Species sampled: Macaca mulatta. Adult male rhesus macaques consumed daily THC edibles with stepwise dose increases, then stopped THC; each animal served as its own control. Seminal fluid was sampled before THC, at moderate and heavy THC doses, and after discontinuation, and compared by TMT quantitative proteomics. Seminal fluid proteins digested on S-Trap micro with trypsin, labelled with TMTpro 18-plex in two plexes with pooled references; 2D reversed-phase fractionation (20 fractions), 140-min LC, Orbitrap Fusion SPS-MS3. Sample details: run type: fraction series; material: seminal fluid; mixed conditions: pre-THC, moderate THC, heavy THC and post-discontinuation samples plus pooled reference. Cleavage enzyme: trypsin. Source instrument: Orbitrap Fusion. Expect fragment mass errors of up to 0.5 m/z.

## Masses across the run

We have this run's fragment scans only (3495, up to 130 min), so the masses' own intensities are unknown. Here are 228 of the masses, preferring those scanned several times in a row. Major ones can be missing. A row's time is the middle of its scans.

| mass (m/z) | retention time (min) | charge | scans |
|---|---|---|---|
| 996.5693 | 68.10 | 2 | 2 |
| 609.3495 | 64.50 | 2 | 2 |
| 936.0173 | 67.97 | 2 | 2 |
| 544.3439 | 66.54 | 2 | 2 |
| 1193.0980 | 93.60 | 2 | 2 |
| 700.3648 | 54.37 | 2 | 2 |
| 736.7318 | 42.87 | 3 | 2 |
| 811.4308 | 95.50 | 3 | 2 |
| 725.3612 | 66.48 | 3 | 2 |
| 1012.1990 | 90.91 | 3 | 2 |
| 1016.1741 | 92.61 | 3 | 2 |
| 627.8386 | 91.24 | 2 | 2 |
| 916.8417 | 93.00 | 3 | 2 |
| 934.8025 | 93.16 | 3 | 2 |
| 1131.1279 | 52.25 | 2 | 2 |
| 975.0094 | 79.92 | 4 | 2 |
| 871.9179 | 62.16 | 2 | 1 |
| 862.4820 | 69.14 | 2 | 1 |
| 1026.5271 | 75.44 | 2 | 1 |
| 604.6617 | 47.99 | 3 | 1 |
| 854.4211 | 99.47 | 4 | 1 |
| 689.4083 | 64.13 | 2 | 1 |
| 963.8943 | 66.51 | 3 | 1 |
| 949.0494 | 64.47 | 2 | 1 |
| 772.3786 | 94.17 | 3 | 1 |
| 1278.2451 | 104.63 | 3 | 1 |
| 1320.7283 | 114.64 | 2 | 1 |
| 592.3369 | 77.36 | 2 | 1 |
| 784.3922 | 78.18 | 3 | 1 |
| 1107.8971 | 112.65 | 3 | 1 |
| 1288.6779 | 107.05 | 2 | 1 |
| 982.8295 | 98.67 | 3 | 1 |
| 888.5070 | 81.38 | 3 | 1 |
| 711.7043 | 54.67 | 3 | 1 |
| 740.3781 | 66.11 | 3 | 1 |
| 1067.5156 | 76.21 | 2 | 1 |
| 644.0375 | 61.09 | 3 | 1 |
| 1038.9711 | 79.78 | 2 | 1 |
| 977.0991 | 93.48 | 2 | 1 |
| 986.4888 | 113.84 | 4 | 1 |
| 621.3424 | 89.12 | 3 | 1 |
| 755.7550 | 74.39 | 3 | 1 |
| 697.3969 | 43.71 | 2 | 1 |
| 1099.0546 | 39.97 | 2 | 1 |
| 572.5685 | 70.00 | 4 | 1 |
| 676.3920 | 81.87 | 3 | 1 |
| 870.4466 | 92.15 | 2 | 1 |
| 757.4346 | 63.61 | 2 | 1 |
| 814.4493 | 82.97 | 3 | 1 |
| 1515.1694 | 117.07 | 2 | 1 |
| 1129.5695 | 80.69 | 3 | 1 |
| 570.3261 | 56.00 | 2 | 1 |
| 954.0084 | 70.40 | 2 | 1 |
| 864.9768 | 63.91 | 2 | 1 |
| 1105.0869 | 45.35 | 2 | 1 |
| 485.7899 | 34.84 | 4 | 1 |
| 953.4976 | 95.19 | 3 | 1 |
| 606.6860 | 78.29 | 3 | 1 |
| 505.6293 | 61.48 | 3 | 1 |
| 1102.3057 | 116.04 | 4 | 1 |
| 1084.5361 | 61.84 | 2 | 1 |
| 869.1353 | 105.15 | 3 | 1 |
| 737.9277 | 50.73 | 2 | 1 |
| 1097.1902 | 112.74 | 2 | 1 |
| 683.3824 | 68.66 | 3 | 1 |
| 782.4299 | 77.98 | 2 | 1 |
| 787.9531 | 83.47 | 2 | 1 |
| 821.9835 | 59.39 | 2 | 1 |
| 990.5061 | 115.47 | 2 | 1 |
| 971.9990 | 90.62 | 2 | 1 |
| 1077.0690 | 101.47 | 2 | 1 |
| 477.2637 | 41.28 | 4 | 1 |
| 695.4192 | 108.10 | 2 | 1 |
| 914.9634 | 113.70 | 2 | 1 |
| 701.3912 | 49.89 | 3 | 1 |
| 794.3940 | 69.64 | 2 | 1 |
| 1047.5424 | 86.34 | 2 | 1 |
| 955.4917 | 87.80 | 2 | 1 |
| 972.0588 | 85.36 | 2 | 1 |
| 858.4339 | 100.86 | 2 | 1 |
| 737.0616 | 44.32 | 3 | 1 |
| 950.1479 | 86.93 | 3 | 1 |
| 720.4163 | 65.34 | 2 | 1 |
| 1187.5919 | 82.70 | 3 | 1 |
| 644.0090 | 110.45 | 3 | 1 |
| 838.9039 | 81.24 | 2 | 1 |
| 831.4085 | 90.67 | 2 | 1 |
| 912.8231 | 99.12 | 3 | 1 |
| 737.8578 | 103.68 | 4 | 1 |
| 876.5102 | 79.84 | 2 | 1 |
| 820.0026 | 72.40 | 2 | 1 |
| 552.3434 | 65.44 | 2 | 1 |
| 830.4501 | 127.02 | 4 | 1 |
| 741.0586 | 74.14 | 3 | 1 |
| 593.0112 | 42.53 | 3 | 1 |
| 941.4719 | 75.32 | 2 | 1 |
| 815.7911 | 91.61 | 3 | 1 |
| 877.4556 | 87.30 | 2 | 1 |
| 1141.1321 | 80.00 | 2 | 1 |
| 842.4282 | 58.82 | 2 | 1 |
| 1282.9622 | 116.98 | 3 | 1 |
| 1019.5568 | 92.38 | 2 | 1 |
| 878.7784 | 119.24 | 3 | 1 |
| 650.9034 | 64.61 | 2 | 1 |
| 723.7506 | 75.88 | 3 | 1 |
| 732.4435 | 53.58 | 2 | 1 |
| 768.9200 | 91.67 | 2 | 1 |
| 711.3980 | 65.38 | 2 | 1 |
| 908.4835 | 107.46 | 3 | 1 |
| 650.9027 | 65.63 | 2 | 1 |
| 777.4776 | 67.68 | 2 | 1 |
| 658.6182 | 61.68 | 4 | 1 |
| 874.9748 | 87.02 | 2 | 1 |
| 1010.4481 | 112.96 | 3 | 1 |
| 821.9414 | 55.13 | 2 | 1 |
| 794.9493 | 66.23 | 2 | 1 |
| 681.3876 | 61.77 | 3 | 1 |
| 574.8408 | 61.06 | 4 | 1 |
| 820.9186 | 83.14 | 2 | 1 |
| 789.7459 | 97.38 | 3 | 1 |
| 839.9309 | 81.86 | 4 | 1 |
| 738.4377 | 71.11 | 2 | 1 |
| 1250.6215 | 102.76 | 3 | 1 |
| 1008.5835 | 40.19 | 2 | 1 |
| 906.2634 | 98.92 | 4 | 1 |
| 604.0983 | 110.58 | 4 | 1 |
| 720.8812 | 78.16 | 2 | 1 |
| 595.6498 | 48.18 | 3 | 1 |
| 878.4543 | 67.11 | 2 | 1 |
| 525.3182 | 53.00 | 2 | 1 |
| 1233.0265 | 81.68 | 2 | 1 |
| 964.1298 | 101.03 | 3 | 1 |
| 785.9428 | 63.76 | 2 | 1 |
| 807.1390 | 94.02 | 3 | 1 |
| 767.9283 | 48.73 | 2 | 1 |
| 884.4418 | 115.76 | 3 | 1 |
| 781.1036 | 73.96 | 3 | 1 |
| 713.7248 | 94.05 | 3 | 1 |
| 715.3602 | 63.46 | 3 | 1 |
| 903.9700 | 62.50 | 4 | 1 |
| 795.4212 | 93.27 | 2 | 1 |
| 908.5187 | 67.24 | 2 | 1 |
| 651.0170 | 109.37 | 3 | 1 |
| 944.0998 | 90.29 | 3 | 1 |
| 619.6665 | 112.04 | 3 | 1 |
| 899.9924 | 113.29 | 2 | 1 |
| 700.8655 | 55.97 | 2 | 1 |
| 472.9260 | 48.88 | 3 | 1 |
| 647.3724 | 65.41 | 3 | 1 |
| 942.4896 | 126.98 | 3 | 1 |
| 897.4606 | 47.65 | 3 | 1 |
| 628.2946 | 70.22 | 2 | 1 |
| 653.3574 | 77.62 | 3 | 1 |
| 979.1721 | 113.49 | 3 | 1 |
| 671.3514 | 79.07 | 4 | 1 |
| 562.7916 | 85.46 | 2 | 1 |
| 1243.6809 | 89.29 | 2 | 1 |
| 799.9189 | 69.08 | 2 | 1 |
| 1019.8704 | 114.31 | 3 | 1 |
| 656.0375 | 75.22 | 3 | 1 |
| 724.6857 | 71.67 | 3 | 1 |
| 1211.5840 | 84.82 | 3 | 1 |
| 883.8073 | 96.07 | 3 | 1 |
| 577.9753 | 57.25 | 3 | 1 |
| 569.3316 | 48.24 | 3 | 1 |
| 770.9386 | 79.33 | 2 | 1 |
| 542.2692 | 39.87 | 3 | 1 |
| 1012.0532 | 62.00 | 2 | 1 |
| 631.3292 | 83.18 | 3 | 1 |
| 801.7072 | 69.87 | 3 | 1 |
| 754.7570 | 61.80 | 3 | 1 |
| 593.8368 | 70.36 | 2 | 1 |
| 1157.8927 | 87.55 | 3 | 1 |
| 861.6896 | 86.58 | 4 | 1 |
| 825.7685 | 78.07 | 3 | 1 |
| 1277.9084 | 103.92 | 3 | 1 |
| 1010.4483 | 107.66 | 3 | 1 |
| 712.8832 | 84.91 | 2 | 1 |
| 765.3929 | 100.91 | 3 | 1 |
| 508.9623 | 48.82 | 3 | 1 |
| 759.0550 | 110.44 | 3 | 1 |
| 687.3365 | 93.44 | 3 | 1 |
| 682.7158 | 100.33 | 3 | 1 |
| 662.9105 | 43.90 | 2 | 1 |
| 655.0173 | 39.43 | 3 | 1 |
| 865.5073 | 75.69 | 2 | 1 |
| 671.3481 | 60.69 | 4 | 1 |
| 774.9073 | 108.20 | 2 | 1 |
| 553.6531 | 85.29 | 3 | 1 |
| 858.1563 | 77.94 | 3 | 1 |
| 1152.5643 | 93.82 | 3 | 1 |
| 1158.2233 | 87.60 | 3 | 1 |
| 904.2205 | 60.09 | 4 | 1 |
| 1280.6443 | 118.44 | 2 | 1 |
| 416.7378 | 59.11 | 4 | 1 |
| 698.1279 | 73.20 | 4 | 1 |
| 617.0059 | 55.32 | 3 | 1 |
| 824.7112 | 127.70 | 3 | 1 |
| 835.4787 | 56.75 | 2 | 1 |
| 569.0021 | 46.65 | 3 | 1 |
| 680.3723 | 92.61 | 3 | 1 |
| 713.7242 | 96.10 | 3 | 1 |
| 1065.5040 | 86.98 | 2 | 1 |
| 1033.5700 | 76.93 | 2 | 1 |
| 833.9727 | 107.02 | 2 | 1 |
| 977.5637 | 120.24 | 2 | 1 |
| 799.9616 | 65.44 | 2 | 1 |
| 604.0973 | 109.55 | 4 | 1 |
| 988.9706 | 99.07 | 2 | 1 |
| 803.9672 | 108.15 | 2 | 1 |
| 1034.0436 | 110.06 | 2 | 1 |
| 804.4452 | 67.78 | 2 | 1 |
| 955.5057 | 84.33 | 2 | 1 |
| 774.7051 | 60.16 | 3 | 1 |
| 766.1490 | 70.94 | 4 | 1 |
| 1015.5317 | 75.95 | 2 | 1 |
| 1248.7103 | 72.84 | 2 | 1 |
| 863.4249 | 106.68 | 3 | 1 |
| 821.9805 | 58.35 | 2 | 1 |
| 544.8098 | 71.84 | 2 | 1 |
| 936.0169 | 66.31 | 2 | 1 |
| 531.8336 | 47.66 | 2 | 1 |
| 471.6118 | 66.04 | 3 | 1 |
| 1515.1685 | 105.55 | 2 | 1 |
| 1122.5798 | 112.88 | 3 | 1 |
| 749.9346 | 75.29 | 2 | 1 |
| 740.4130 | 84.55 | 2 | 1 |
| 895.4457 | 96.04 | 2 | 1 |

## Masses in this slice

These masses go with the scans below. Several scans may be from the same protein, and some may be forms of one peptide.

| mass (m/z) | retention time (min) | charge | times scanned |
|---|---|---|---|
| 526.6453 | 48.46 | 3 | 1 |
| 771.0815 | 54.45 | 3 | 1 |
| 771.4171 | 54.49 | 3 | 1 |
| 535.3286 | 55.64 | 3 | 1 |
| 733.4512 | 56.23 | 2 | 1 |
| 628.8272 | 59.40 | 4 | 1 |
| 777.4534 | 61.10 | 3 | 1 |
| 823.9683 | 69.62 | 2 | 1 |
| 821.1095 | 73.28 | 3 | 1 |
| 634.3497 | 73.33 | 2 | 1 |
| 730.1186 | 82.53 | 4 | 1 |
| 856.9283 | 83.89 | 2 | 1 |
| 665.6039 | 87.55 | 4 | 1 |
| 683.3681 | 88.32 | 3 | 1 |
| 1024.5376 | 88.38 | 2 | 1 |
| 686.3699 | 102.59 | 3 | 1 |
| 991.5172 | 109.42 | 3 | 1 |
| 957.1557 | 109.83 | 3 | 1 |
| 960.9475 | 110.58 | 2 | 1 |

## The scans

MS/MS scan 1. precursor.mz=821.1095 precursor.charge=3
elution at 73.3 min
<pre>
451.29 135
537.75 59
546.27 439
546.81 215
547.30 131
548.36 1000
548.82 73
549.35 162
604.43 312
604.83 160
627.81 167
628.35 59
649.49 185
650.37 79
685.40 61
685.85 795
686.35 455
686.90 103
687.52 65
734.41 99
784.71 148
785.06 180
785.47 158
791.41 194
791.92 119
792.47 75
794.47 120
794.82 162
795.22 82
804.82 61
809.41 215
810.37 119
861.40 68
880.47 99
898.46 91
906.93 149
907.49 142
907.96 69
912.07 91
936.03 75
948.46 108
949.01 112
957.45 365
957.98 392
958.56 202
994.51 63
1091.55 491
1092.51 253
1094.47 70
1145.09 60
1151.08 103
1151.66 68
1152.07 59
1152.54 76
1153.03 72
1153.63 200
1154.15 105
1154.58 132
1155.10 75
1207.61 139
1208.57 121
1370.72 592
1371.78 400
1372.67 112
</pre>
Fragment matches: 451.29 y1; 548.36 y2; 649.49 y3; 809.41 y4; 880.47 y5; 994.51 y6; 1091.55 y7; 546.27 y7²⁺; 627.81 y8²⁺; 1094.47 b6; 1207.61 b7; 604.43 b7²⁺; 1370.72 b8; 685.85 b8²⁺; 734.41 b9²⁺; 906.93 b12²⁺; 957.45 b13²⁺; 948.46 b13-H2O²⁺; 791.41 b10²⁺ or y4-H2O; 650.37 y3 iso1; 810.37 y4 iso1; 1092.51 y7 iso1; 1208.57 b7 iso1; 1371.78 b8 iso1
Leading candidate: [+304.2071]-EREEVFLYPNAC[+57.0215]TPK[+304.2071], near certain
Source protein: Lipase I (LIPI, A0A1D5QVU5)

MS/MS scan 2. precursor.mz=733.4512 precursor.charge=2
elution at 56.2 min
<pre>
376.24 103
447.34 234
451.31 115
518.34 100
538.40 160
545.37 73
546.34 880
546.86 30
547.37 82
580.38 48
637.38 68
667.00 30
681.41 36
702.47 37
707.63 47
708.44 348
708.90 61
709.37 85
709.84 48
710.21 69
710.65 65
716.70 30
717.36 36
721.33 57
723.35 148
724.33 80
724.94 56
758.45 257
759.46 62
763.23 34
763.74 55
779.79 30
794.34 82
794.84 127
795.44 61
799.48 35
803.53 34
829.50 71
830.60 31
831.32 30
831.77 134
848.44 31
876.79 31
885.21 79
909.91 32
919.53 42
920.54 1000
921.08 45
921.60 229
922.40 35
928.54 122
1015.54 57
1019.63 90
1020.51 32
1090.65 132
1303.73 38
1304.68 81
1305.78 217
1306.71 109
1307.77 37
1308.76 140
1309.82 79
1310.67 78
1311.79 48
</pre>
Fragment matches: 451.31 y1; 538.40 y2; 637.38 y3; 708.44 y4; 920.54 y6; 1019.63 y7; 1090.65 y8; 376.24 b1; 447.34 b2; 546.34 b3; 758.45 b5; 829.50 b6; 928.54 b7; 1015.54 b8; 518.34 a3; 759.46 b5 iso1; 830.60 b6 iso1; 1020.51 y7 iso1
Leading candidate: [+304.2071]-AAVPDAVSK[+304.2071], near certain
Source protein: Sodium/potassium-transporting ATPase subunit alpha (EGK_01498, A0A8J8YDU7)

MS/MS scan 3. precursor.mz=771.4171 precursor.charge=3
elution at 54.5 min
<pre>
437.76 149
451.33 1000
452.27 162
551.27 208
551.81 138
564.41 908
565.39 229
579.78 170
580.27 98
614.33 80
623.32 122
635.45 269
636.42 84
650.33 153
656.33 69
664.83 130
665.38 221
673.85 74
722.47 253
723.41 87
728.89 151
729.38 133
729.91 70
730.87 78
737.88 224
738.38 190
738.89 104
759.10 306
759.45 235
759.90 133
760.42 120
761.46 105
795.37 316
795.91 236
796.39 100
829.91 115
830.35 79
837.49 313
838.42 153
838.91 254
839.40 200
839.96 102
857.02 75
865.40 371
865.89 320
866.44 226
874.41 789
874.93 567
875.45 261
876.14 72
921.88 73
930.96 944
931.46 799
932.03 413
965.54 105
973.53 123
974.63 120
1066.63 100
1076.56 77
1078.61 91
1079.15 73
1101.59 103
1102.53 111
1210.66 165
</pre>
Fragment matches: 451.33 y1; 564.41 y2; 635.45 y3; 722.47 y4; 837.49 y5; 965.54 y6; 1066.63 y7; 1210.66 y9; 759.45 b4; 437.76 b5²⁺; 973.53 b6; 1101.59 b7; 551.27 b7²⁺; 579.78 b8²⁺; 623.32 b9²⁺; 673.85 b10²⁺; 737.88 b11²⁺; 795.37 b12²⁺; 838.91 b13²⁺; 930.96 b15²⁺; 614.33 b9-H2O²⁺; 664.83 b10-H2O²⁺; 728.89 b11-H2O²⁺; 829.91 b13-H2O²⁺; 865.40 b14-H2O²⁺; 921.88 b15-H2O²⁺; 874.41 b5 or b14²⁺; 452.27 y1 iso1; 565.39 y2 iso1; 636.42 y3 iso1; 723.41 y4 iso1; 838.42 y5 iso1
Leading candidate: [+304.2071]-SHVMDVQGSTQDSAIK[+304.2071] selected as M+1, near certain
Source protein: Protein disulfide-isomerase A4 (PDIA4, H9G279)

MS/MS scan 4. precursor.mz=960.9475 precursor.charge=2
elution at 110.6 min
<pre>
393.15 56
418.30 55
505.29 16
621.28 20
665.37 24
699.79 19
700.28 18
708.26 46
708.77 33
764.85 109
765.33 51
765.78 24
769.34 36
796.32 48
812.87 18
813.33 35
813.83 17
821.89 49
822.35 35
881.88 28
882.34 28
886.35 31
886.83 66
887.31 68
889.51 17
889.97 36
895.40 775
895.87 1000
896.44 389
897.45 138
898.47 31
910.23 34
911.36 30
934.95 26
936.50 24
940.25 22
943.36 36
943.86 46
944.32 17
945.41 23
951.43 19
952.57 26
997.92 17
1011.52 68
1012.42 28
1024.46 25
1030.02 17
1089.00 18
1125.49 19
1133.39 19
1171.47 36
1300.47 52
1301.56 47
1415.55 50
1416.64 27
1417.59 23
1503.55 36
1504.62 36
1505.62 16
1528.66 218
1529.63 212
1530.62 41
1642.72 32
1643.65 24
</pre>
Fragment matches: 393.15 y3; 621.28 y5; 1024.46 y8; 1503.55 y12; 418.30 b1; 505.29 b2; 665.37 b3; 796.32 b4; 897.45 b5; 1011.52 b6; 1171.47 b7; 1300.47 b8; 1415.55 b9; 1528.66 b10; 1642.72 b11; 898.47 b5 iso1; 1012.42 b6 iso1; 1301.56 b8 iso1; 1504.62 y12 iso1; 1529.63 b10 iso1; 1643.65 b11 iso1
Leading candidate: [+304.2071]-LSC[+57.0215]MTNC[+57.0215]EDINFL, near certain
Source protein: Prostate and testis expressed 2 (PATE2, A0A1D5QFY0)

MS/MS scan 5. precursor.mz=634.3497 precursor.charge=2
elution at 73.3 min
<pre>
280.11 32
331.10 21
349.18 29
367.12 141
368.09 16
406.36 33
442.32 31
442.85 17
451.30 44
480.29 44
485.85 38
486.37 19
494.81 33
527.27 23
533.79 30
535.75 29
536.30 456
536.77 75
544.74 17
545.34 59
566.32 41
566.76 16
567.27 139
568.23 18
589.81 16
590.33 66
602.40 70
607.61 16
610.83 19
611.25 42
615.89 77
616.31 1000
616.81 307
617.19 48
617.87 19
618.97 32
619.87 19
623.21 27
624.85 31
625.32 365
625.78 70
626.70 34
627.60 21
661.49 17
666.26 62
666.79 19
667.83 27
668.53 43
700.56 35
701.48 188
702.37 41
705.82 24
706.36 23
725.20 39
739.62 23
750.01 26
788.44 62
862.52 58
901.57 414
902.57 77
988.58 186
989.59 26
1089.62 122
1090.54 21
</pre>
Fragment matches: 280.11 y2; 367.12 y3; 480.29 y4; 567.27 y5; 666.26 y6; 862.52 y8; 406.36 b1; 602.40 b3; 701.48 b4; 788.44 b5; 901.57 b6; 988.58 b7; 1089.62 b8; 349.18 y3-H2O; 625.32 precursor-H2O²⁺; 368.09 y3 iso1; 568.23 y5 iso1; 702.37 b4 iso1; 902.57 b6 iso1; 989.59 b7 iso1; 1090.54 b8 iso1
Leading candidate: [+304.2071]-TPVVSISTC[+57.0215], near certain
Source protein: BPI fold containing family B member 2 (BPIFB2, A0A5F7Z812)

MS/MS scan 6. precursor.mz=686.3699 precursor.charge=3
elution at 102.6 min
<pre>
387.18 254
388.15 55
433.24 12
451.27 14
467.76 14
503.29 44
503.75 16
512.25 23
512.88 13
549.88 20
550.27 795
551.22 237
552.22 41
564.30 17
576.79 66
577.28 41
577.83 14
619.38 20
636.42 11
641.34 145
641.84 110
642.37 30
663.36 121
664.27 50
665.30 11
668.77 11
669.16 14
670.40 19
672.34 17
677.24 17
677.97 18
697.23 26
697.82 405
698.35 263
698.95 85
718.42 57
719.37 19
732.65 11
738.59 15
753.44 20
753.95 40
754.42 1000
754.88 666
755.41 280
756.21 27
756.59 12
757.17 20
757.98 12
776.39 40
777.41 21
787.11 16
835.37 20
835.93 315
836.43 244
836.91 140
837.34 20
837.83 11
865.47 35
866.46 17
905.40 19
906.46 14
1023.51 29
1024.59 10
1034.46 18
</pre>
Fragment matches: 387.18 y3; 550.27 y4; 663.36 y5; 776.39 y6; 619.38 b3; 718.42 b4; 865.47 b5; 1023.51 b7; 512.25 b7²⁺; 576.79 b8²⁺; 641.34 b9²⁺; 697.82 b10²⁺; 754.42 b11²⁺; 835.93 b12²⁺; 388.15 y3 iso1; 551.22 y4 iso1; 664.27 y5 iso1; 719.37 b4 iso1; 777.41 y6 iso1; 866.46 b5 iso1; 1024.59 b7 iso1
Leading candidate: [+304.2071]-SQVVFSAEELIYPDR, near certain
Source protein: Procollagen-lysine,2-oxoglutarate 5-dioxygenase 1 (EGK_00241, G7MGW2)

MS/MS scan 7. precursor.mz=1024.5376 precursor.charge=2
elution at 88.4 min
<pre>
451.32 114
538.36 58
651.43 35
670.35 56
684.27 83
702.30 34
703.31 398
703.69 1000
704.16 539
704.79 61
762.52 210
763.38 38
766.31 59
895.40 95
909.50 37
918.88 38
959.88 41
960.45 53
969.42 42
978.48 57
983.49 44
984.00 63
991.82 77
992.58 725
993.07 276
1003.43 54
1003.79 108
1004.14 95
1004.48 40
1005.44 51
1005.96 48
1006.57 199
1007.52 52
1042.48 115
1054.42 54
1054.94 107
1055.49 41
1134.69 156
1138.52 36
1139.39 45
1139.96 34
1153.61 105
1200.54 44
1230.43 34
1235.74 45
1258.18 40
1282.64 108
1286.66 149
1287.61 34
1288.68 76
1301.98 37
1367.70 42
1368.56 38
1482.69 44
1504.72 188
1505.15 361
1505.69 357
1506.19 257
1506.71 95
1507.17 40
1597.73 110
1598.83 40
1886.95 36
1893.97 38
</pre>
Fragment matches: 451.32 y1; 762.52 y4; 909.50 y5; 1006.57 y6; 1153.61 y7; 1282.64 y8; 651.43 b3; 766.31 b4; 895.40 b5; 1042.48 b6; 1139.39 b7; 1286.66 b8; 1482.69 b10; 1597.73 b11; 763.38 y4 iso1; 1007.52 y6 iso1; 1287.61 b8 iso1
Leading candidate: [+304.2071]-QM[+15.9949]ADEFPFPVDK[+304.2071], very likely
Source protein: Peptidase M20 domain containing 1 (PM20D1, A0A5F7ZJ41)

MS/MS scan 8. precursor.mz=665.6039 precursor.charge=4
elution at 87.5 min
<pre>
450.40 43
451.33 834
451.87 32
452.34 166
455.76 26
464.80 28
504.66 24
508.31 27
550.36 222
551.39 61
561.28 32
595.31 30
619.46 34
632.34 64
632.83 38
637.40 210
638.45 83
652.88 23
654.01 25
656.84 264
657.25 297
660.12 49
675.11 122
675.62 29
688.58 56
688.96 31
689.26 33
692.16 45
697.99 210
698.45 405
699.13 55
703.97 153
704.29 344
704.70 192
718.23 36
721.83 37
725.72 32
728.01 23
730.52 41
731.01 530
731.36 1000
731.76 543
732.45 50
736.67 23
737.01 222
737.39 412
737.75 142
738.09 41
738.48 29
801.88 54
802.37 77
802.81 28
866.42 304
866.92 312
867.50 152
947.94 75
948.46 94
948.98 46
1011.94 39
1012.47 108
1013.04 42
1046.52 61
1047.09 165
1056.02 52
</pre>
Fragment matches: 451.33 y1; 550.36 y2; 637.40 y3; 866.92 b13²⁺; 1012.47 b15²⁺; 551.39 y2 iso1; 638.45 y3 iso1
Leading candidate: [+304.2071]-AQVEEFLAEHGSEYQSVK[+304.2071], near certain
Source protein: Procollagen-lysine,2-oxoglutarate 5-dioxygenase 1 (EGK_00241, G7MGW2)

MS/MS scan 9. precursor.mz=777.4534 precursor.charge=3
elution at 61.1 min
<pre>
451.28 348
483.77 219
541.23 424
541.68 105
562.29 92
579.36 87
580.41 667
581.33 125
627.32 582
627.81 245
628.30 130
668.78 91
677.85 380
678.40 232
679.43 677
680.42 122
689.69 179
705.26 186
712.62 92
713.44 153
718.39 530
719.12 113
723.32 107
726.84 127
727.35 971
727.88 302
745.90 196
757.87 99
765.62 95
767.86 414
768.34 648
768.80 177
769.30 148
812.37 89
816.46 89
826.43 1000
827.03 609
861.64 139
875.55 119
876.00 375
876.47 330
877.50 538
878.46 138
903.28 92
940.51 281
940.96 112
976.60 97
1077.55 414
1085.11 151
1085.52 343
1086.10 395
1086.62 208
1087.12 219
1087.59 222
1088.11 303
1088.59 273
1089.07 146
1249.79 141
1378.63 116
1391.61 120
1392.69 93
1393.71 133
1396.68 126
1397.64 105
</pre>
Fragment matches: 451.28 y1; 580.41 y2; 679.43 y3; 877.50 y5; 976.60 y6; 1077.55 y7; 1249.79 y9; 483.77 b3²⁺; 541.23 b4²⁺; 627.32 b6²⁺; 677.85 b7²⁺; 727.35 b8²⁺; 826.43 b10²⁺; 876.00 b11²⁺; 940.51 b12²⁺; 562.29 y2-H2O; 668.78 b7-H2O²⁺; 718.39 b8-H2O²⁺; 767.86 b9-H2O²⁺; 581.33 y2 iso1; 680.42 y3 iso1; 878.46 y5 iso1
Leading candidate: [+304.2071]-K[+304.2071]NDDGDTVVVVEK[+304.2071], near certain
Source protein: Syntaxin-2 (STX2, H9ESG0)

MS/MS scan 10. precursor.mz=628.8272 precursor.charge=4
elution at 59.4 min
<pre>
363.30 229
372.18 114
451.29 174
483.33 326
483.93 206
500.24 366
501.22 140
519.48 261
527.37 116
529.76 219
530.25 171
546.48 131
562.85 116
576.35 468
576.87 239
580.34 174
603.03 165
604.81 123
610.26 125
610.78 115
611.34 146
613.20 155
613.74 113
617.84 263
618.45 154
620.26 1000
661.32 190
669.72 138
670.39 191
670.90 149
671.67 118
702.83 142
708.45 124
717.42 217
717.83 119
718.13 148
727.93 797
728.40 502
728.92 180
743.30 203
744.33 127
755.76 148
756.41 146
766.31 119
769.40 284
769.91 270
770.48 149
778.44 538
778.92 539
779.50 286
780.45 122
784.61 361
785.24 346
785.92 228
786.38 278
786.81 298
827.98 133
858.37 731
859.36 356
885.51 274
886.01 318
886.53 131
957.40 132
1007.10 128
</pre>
Fragment matches: 363.30 y3; 500.24 y4; 743.30 y6; 858.37 y7; 957.40 y8; 529.76 y9²⁺; 483.33 b3²⁺; 576.35 b4²⁺; 670.39 b6²⁺; 727.93 b7²⁺; 778.92 b8²⁺; 827.98 b9²⁺; 885.51 b10²⁺; 1007.10 b12²⁺; 501.22 y4 iso1; 744.33 y6 iso1; 859.36 y7 iso1
Leading candidate: [+304.2071]-K[+304.2071]VEWTSDTVDNEHMGR, near certain
Source protein: E3 ubiquitin-protein ligase PPP1R11 (PPP1R11, Q5TM51)

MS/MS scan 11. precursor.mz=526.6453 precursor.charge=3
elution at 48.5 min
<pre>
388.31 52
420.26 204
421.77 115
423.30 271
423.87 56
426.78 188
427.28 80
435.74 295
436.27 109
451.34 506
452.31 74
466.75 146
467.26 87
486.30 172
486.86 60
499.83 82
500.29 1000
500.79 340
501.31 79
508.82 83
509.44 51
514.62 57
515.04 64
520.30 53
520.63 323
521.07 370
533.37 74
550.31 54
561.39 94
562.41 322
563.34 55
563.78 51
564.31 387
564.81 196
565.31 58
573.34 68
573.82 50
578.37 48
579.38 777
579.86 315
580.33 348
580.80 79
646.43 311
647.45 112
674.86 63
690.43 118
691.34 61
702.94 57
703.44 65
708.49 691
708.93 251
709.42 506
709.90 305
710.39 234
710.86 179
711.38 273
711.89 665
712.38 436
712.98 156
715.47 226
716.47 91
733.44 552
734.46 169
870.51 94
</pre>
Fragment matches: 451.34 y1; 579.38 y2; 708.49 y3; 466.75 y5²⁺; 646.43 b3; 870.51 b5; 435.74 b5²⁺; 500.29 b6²⁺; 564.31 b7²⁺; 561.39 y2-H2O; 690.43 y3-H2O; 426.78 b5-H2O²⁺; 520.63 precursor-H2O³⁺; 452.31 y1 iso1; 647.45 b3 iso1; 691.34 y3-H2O iso1
Leading candidate: [+304.2071]-LVEHSEQK[+304.2071], toss-up or [+304.2071]-LVESHEQK[+304.2071], toss-up
Source protein: Dysferlin (DYSF, A0A5F8A6P9), if the peptide is right

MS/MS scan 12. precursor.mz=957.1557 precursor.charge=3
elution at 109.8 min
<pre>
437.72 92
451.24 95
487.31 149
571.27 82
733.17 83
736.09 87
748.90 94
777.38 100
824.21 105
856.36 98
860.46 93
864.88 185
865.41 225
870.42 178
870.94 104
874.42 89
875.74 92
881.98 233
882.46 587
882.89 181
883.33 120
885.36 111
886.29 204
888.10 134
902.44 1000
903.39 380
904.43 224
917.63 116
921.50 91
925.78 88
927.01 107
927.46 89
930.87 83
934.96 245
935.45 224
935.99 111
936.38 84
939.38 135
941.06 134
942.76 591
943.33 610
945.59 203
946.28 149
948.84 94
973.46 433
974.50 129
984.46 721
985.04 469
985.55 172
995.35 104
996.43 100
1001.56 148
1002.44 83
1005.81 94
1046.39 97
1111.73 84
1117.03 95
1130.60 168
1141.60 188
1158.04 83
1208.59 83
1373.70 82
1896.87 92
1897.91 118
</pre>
Fragment matches: 902.44 y8; 1001.56 y9; 1130.60 y10; 1373.70 y12; 865.41 y15²⁺; 1896.87 y17; 948.84 y17²⁺; 874.42 b5; 437.72 b5²⁺; 973.46 b6; 487.31 b6²⁺; 1141.60 b8; 571.27 b8²⁺; 748.90 b11²⁺; 777.38 b12²⁺; 870.42 b13²⁺; 934.96 b14²⁺; 984.46 b15²⁺; 903.39 y8 iso1; 974.50 b6 iso1; 1002.44 y9 iso1; 1897.91 y17 iso1
Leading candidate: [+304.2071]-AHFDVVPAPEEGWEVPPFSGLER, very likely
Source protein: Peptidase M20 domain containing 1 (PM20D1, A0A5F7ZJ41)

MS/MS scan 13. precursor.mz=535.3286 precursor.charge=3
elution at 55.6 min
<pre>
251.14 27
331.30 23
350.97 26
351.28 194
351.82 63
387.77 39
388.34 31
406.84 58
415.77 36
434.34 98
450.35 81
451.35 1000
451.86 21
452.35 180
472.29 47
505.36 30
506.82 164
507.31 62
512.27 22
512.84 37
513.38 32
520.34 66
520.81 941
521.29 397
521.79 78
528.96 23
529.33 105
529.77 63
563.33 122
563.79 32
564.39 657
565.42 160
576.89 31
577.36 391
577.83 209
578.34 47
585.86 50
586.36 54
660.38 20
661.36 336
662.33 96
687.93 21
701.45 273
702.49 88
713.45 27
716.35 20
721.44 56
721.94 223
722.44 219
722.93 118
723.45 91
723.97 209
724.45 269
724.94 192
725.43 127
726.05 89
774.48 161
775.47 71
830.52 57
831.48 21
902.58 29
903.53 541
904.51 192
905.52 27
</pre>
Fragment matches: 451.35 y1; 564.39 y2; 701.45 y3; 351.28 y3²⁺; 830.52 y4; 415.77 y4²⁺; 472.29 y5²⁺; 585.86 y7²⁺; 661.36 b3; 774.48 b4; 387.77 b4²⁺; 903.53 b5; 520.81 b6²⁺; 577.36 b7²⁺; 505.36 a2; 434.34 b1 or y1-NH3; 529.33 precursor-H2O³⁺; 565.42 y2 iso1; 662.33 b3 iso1; 702.49 y3 iso1; 775.47 b4 iso1; 831.48 y4 iso1; 904.51 b5 iso1
Leading candidate: [+304.2071]-EVQIEHIK[+304.2071], near certain
Source protein: Carboxymethylenebutenolidase homolog (CMBL, F7GKB9)

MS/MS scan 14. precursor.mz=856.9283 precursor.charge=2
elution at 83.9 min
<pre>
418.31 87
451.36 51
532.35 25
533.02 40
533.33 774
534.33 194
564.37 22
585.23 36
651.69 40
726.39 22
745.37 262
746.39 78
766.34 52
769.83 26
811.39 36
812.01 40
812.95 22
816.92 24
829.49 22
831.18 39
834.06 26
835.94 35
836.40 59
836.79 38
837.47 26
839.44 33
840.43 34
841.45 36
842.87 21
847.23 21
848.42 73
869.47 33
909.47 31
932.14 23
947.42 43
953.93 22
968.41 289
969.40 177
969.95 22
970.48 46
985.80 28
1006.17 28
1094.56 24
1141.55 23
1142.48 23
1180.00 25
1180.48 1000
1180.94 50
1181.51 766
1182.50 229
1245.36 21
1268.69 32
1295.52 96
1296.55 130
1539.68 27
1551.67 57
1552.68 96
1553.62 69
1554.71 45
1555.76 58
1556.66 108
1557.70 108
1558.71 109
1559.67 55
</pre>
Fragment matches: 766.34 y6; 968.41 y8; 1180.48 y10; 1295.52 y11; 418.31 b1; 533.33 b2; 745.37 b4; 947.42 b6; 1094.56 b7; 534.33 b2 iso1; 746.39 b4 iso1; 969.40 y8 iso1
Leading candidate: [+304.2071]-LDPDMAFC[+57.0215]ANVR, near certain
Source protein: Procollagen-lysine,2-oxoglutarate 5-dioxygenase 1 (EGK_00241, G7MGW2)

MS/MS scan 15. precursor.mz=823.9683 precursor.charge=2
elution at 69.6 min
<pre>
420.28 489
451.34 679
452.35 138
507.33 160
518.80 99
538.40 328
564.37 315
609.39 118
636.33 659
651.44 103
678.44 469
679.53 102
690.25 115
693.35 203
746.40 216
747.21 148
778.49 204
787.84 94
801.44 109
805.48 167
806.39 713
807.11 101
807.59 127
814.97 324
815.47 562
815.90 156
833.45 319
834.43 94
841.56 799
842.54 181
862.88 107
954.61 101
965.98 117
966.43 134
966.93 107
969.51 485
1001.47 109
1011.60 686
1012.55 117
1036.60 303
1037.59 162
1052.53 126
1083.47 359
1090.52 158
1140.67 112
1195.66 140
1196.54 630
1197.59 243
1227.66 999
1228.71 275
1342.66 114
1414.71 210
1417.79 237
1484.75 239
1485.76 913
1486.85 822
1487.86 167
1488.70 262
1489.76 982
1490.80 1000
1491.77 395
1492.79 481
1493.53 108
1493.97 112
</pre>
Fragment matches: 451.34 y1; 564.37 y2; 678.44 y3; 841.56 y4; 954.61 y5; 1011.60 y6; 1140.67 y7; 1227.66 y8; 420.28 b1; 507.33 b2; 636.33 b3; 693.35 b4; 806.39 b5; 969.51 b6; 1083.47 b7; 1196.54 b8; 814.97 precursor-H2O²⁺; 452.35 y1 iso1; 679.53 y3 iso1; 842.54 y4 iso1; 1012.55 y6 iso1; 1197.59 b8 iso1; 1228.71 y8 iso1
Leading candidate: [+304.2071]-DSEGIYNLK[+304.2071], near certain
Source protein: Carboxymethylenebutenolidase homolog (CMBL, F7GKB9)

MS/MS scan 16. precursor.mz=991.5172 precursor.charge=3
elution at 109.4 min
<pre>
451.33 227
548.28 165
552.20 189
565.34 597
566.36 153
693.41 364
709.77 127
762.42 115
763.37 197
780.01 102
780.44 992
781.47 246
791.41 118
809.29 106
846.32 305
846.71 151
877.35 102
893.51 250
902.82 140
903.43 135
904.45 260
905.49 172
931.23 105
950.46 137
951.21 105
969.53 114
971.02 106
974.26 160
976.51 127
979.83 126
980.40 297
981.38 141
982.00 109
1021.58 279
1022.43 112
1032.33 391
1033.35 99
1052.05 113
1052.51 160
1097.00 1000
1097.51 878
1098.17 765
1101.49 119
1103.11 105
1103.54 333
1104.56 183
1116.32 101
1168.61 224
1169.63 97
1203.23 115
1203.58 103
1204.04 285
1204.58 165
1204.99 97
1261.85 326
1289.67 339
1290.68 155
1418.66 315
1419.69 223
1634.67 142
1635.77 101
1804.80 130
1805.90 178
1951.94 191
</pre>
Fragment matches: 451.33 y1; 565.34 y2; 693.41 y3; 780.44 y4; 893.51 y5; 1021.58 y6; 1168.61 y7; 971.02 y14²⁺; 548.28 b2; 791.41 b4; 904.45 b5; 1103.54 b7; 1289.67 b8; 1418.66 b9; 1634.67 b11; 846.32 b12²⁺; 1804.80 b13; 902.82 b13²⁺; 1951.94 b14; 976.51 b14²⁺; 1097.00 b16²⁺; 1261.85 b19²⁺; 762.42 y4-H2O; 763.37 y4-NH3 or a4; 566.36 y2 iso1; 781.47 y4 iso1; 905.49 b5 iso1; 1022.43 y6 iso1; 1104.56 b7 iso1; 1169.63 y7 iso1; 1290.68 b8 iso1; 1419.69 b9 iso1; 1635.77 b11 iso1; 1805.90 b13 iso1
Leading candidate: [+304.2071]-DQDQLQAWESEGLFQISQNK[+304.2071], near certain
Source protein: UDP-N-acetylhexosamine pyrophosphorylase (UAP1, A0A5F8A631)

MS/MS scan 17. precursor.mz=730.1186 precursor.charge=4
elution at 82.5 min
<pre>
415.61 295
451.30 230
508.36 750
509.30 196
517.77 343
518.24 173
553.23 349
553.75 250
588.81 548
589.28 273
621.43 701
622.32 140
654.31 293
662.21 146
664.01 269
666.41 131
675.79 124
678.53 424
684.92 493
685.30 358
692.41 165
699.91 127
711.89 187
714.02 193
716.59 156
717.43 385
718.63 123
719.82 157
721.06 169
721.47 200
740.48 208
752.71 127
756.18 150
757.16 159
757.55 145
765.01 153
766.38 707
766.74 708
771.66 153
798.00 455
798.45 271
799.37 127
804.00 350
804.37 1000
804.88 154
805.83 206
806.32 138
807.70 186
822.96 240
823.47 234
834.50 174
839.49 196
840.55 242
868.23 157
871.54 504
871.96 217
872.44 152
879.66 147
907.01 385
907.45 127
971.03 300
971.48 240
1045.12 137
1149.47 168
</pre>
Fragment matches: 451.30 y1; 508.36 y2; 621.43 y3; 740.48 y11²⁺; 798.00 y12²⁺; 871.54 y13²⁺; 907.01 y14²⁺; 971.03 y16²⁺; 517.77 b7²⁺; 553.23 b8²⁺; 588.81 b9²⁺; 719.82 b11²⁺; 805.83 b13²⁺; 834.50 b14²⁺; 685.30 b17³⁺; 766.74 b19³⁺; 804.37 b20³⁺; 716.59 y4-H2O; 509.30 y2 iso1; 622.32 y3 iso1
Leading candidate: [+304.2071]-SGEHDFGAAFDGDGDRNMILGK[+304.2071], near certain
Source protein: EF-hand calcium-binding domain-containing protein 7 (PGM1, A0A5F7ZI92)

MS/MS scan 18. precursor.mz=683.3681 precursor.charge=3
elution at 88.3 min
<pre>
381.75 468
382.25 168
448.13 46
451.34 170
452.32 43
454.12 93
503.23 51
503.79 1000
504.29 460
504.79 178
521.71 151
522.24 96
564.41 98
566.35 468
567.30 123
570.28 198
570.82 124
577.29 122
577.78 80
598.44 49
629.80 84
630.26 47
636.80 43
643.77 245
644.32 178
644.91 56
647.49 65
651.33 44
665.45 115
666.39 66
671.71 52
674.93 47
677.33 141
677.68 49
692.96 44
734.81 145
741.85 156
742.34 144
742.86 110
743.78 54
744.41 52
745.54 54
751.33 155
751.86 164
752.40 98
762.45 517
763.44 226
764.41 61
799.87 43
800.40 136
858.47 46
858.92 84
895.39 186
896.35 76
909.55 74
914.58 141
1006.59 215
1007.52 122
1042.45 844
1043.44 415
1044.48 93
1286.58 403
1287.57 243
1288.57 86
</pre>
The same neutral mass as scan 7, at another charge and at about the same time. The peaks in common include that scan's b3, b5, b6, b8, y1, y4, y5 and y6.
Fragment matches: 451.34 y1; 566.35 y2; 665.45 y3; 762.45 y4; 381.75 y4²⁺; 909.55 y5; 1006.59 y6; 503.79 y6²⁺; 577.29 y7²⁺; 734.81 y10²⁺; 651.33 b3; 895.39 b5; 1042.45 b6; 521.71 b6²⁺; 570.28 b7²⁺; 1286.58 b8; 643.77 b8²⁺; 741.85 b10²⁺; 744.41 y4-H2O; 677.33 precursor-H2O³⁺; 452.32 y1 iso1; 567.30 y2 iso1; 666.39 y3 iso1; 763.44 y4 iso1; 896.35 b5 iso1; 1007.52 y6 iso1; 1043.44 b6 iso1; 1287.57 b8 iso1
Leading candidate: [+304.2071]-QM[+15.9949]ADEFPFPVDK[+304.2071], very likely
Source protein: Peptidase M20 domain containing 1 (PM20D1, A0A5F7ZJ41)

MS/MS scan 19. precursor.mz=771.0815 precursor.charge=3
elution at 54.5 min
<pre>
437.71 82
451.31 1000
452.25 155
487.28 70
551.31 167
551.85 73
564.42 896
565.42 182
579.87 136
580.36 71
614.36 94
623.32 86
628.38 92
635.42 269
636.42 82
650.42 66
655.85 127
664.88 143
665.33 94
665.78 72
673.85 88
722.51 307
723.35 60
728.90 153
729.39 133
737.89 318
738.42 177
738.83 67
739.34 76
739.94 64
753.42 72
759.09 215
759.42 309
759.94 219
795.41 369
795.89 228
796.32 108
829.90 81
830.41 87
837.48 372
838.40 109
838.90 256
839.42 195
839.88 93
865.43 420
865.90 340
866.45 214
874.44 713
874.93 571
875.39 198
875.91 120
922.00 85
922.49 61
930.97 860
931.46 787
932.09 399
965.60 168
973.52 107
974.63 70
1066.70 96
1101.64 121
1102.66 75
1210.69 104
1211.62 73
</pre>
Fragment matches: 451.31 y1; 564.42 y2; 635.42 y3; 722.51 y4; 837.48 y5; 965.60 y6; 1066.70 y7; 1210.69 y9; 628.38 b3; 759.42 b4; 437.71 b5²⁺; 973.52 b6; 487.28 b6²⁺; 1101.64 b7; 551.31 b7²⁺; 579.87 b8²⁺; 623.32 b9²⁺; 673.85 b10²⁺; 737.89 b11²⁺; 795.41 b12²⁺; 838.90 b13²⁺; 930.97 b15²⁺; 614.36 b9-H2O²⁺; 664.88 b10-H2O²⁺; 728.90 b11-H2O²⁺; 829.90 b13-H2O²⁺; 865.43 b14-H2O²⁺; 922.00 b15-H2O²⁺; 874.44 b5 or b14²⁺; 452.25 y1 iso1; 565.42 y2 iso1; 636.42 y3 iso1; 723.35 y4 iso1; 838.40 y5 iso1; 974.63 b6 iso1; 1102.66 b7 iso1; 1211.62 y9 iso1
Leading candidate: [+304.2071]-SHVMDVQGSTQDSAIK[+304.2071], near certain
Source protein: Protein disulfide-isomerase A4 (PDIA4, H9G279)

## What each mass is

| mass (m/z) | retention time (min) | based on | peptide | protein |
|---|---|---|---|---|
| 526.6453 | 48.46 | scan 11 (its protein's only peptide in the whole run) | [+304.2071]-LVEHSEQK[+304.2071] (uncertain) | DYSF, if the peptide is right (rests on one peptide) |
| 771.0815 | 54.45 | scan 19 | [+304.2071]-SHVMDVQGSTQDSAIK[+304.2071] | PDIA4 |
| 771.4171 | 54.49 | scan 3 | [+304.2071]-SHVMDVQGSTQDSAIK[+304.2071] selected as M+1 | PDIA4 |
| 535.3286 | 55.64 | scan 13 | [+304.2071]-EVQIEHIK[+304.2071] | CMBL |
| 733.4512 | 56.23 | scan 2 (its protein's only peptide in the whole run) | [+304.2071]-AAVPDAVSK[+304.2071] | Sodium/potassium-transporting ATPase subunit alpha (A0A8J8YDU7) (rests on one peptide) |
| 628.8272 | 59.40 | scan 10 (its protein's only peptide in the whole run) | [+304.2071]-K[+304.2071]VEWTSDTVDNEHMGR | PPP1R11 (rests on one peptide) |
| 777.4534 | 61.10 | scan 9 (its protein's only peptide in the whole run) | [+304.2071]-K[+304.2071]NDDGDTVVVVEK[+304.2071] | STX2 (rests on one peptide) |
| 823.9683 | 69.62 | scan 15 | [+304.2071]-DSEGIYNLK[+304.2071] | CMBL |
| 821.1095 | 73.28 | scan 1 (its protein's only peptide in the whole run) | [+304.2071]-EREEVFLYPNAC[+57.0215]TPK[+304.2071] | LIPI (rests on one peptide) |
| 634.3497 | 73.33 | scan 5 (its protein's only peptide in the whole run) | [+304.2071]-TPVVSISTC[+57.0215] | BPIFB2 (rests on one peptide) |
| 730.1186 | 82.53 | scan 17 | [+304.2071]-SGEHDFGAAFDGDGDRNMILGK[+304.2071] | PGM1 |
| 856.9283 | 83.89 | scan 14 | [+304.2071]-LDPDMAFC[+57.0215]ANVR | Procollagen-lysine,2-oxoglutarate 5-dioxygenase 1 (G7MGW2) |
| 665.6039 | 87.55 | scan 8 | [+304.2071]-AQVEEFLAEHGSEYQSVK[+304.2071] | Procollagen-lysine,2-oxoglutarate 5-dioxygenase 1 (G7MGW2) |
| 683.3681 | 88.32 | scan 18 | [+304.2071]-QM[+15.9949]ADEFPFPVDK[+304.2071] | PM20D1 |
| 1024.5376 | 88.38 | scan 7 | [+304.2071]-QM[+15.9949]ADEFPFPVDK[+304.2071] | PM20D1 |
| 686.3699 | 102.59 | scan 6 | [+304.2071]-SQVVFSAEELIYPDR | Procollagen-lysine,2-oxoglutarate 5-dioxygenase 1 (G7MGW2) |
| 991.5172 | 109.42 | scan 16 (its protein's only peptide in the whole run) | [+304.2071]-DQDQLQAWESEGLFQISQNK[+304.2071] | UAP1 (rests on one peptide) |
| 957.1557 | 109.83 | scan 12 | [+304.2071]-AHFDVVPAPEEGWEVPPFSGLER | PM20D1 |
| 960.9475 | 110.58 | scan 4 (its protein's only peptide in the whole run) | [+304.2071]-LSC[+57.0215]MTNC[+57.0215]EDINFL | PATE2 (rests on one peptide) |

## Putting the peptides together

- Scans 6, 8 and 14: 3 peptides of Procollagen-lysine,2-oxoglutarate 5-dioxygenase 1 (EGK_00241, G7MGW2). These scans cover residues 242-256, 486-503 and 632-643 of its 882 residues.
- Scans 7, 12 and 18: 2 peptides of Peptidase M20 domain containing 1 (PM20D1, A0A5F7ZJ41). These scans cover residues 124-146 and 297-308 of its 528 residues.
- Scans 13 and 15: 2 peptides of Carboxymethylenebutenolidase homolog (CMBL, F7GKB9). These scans cover residues 24-31 and 160-168 of its 245 residues.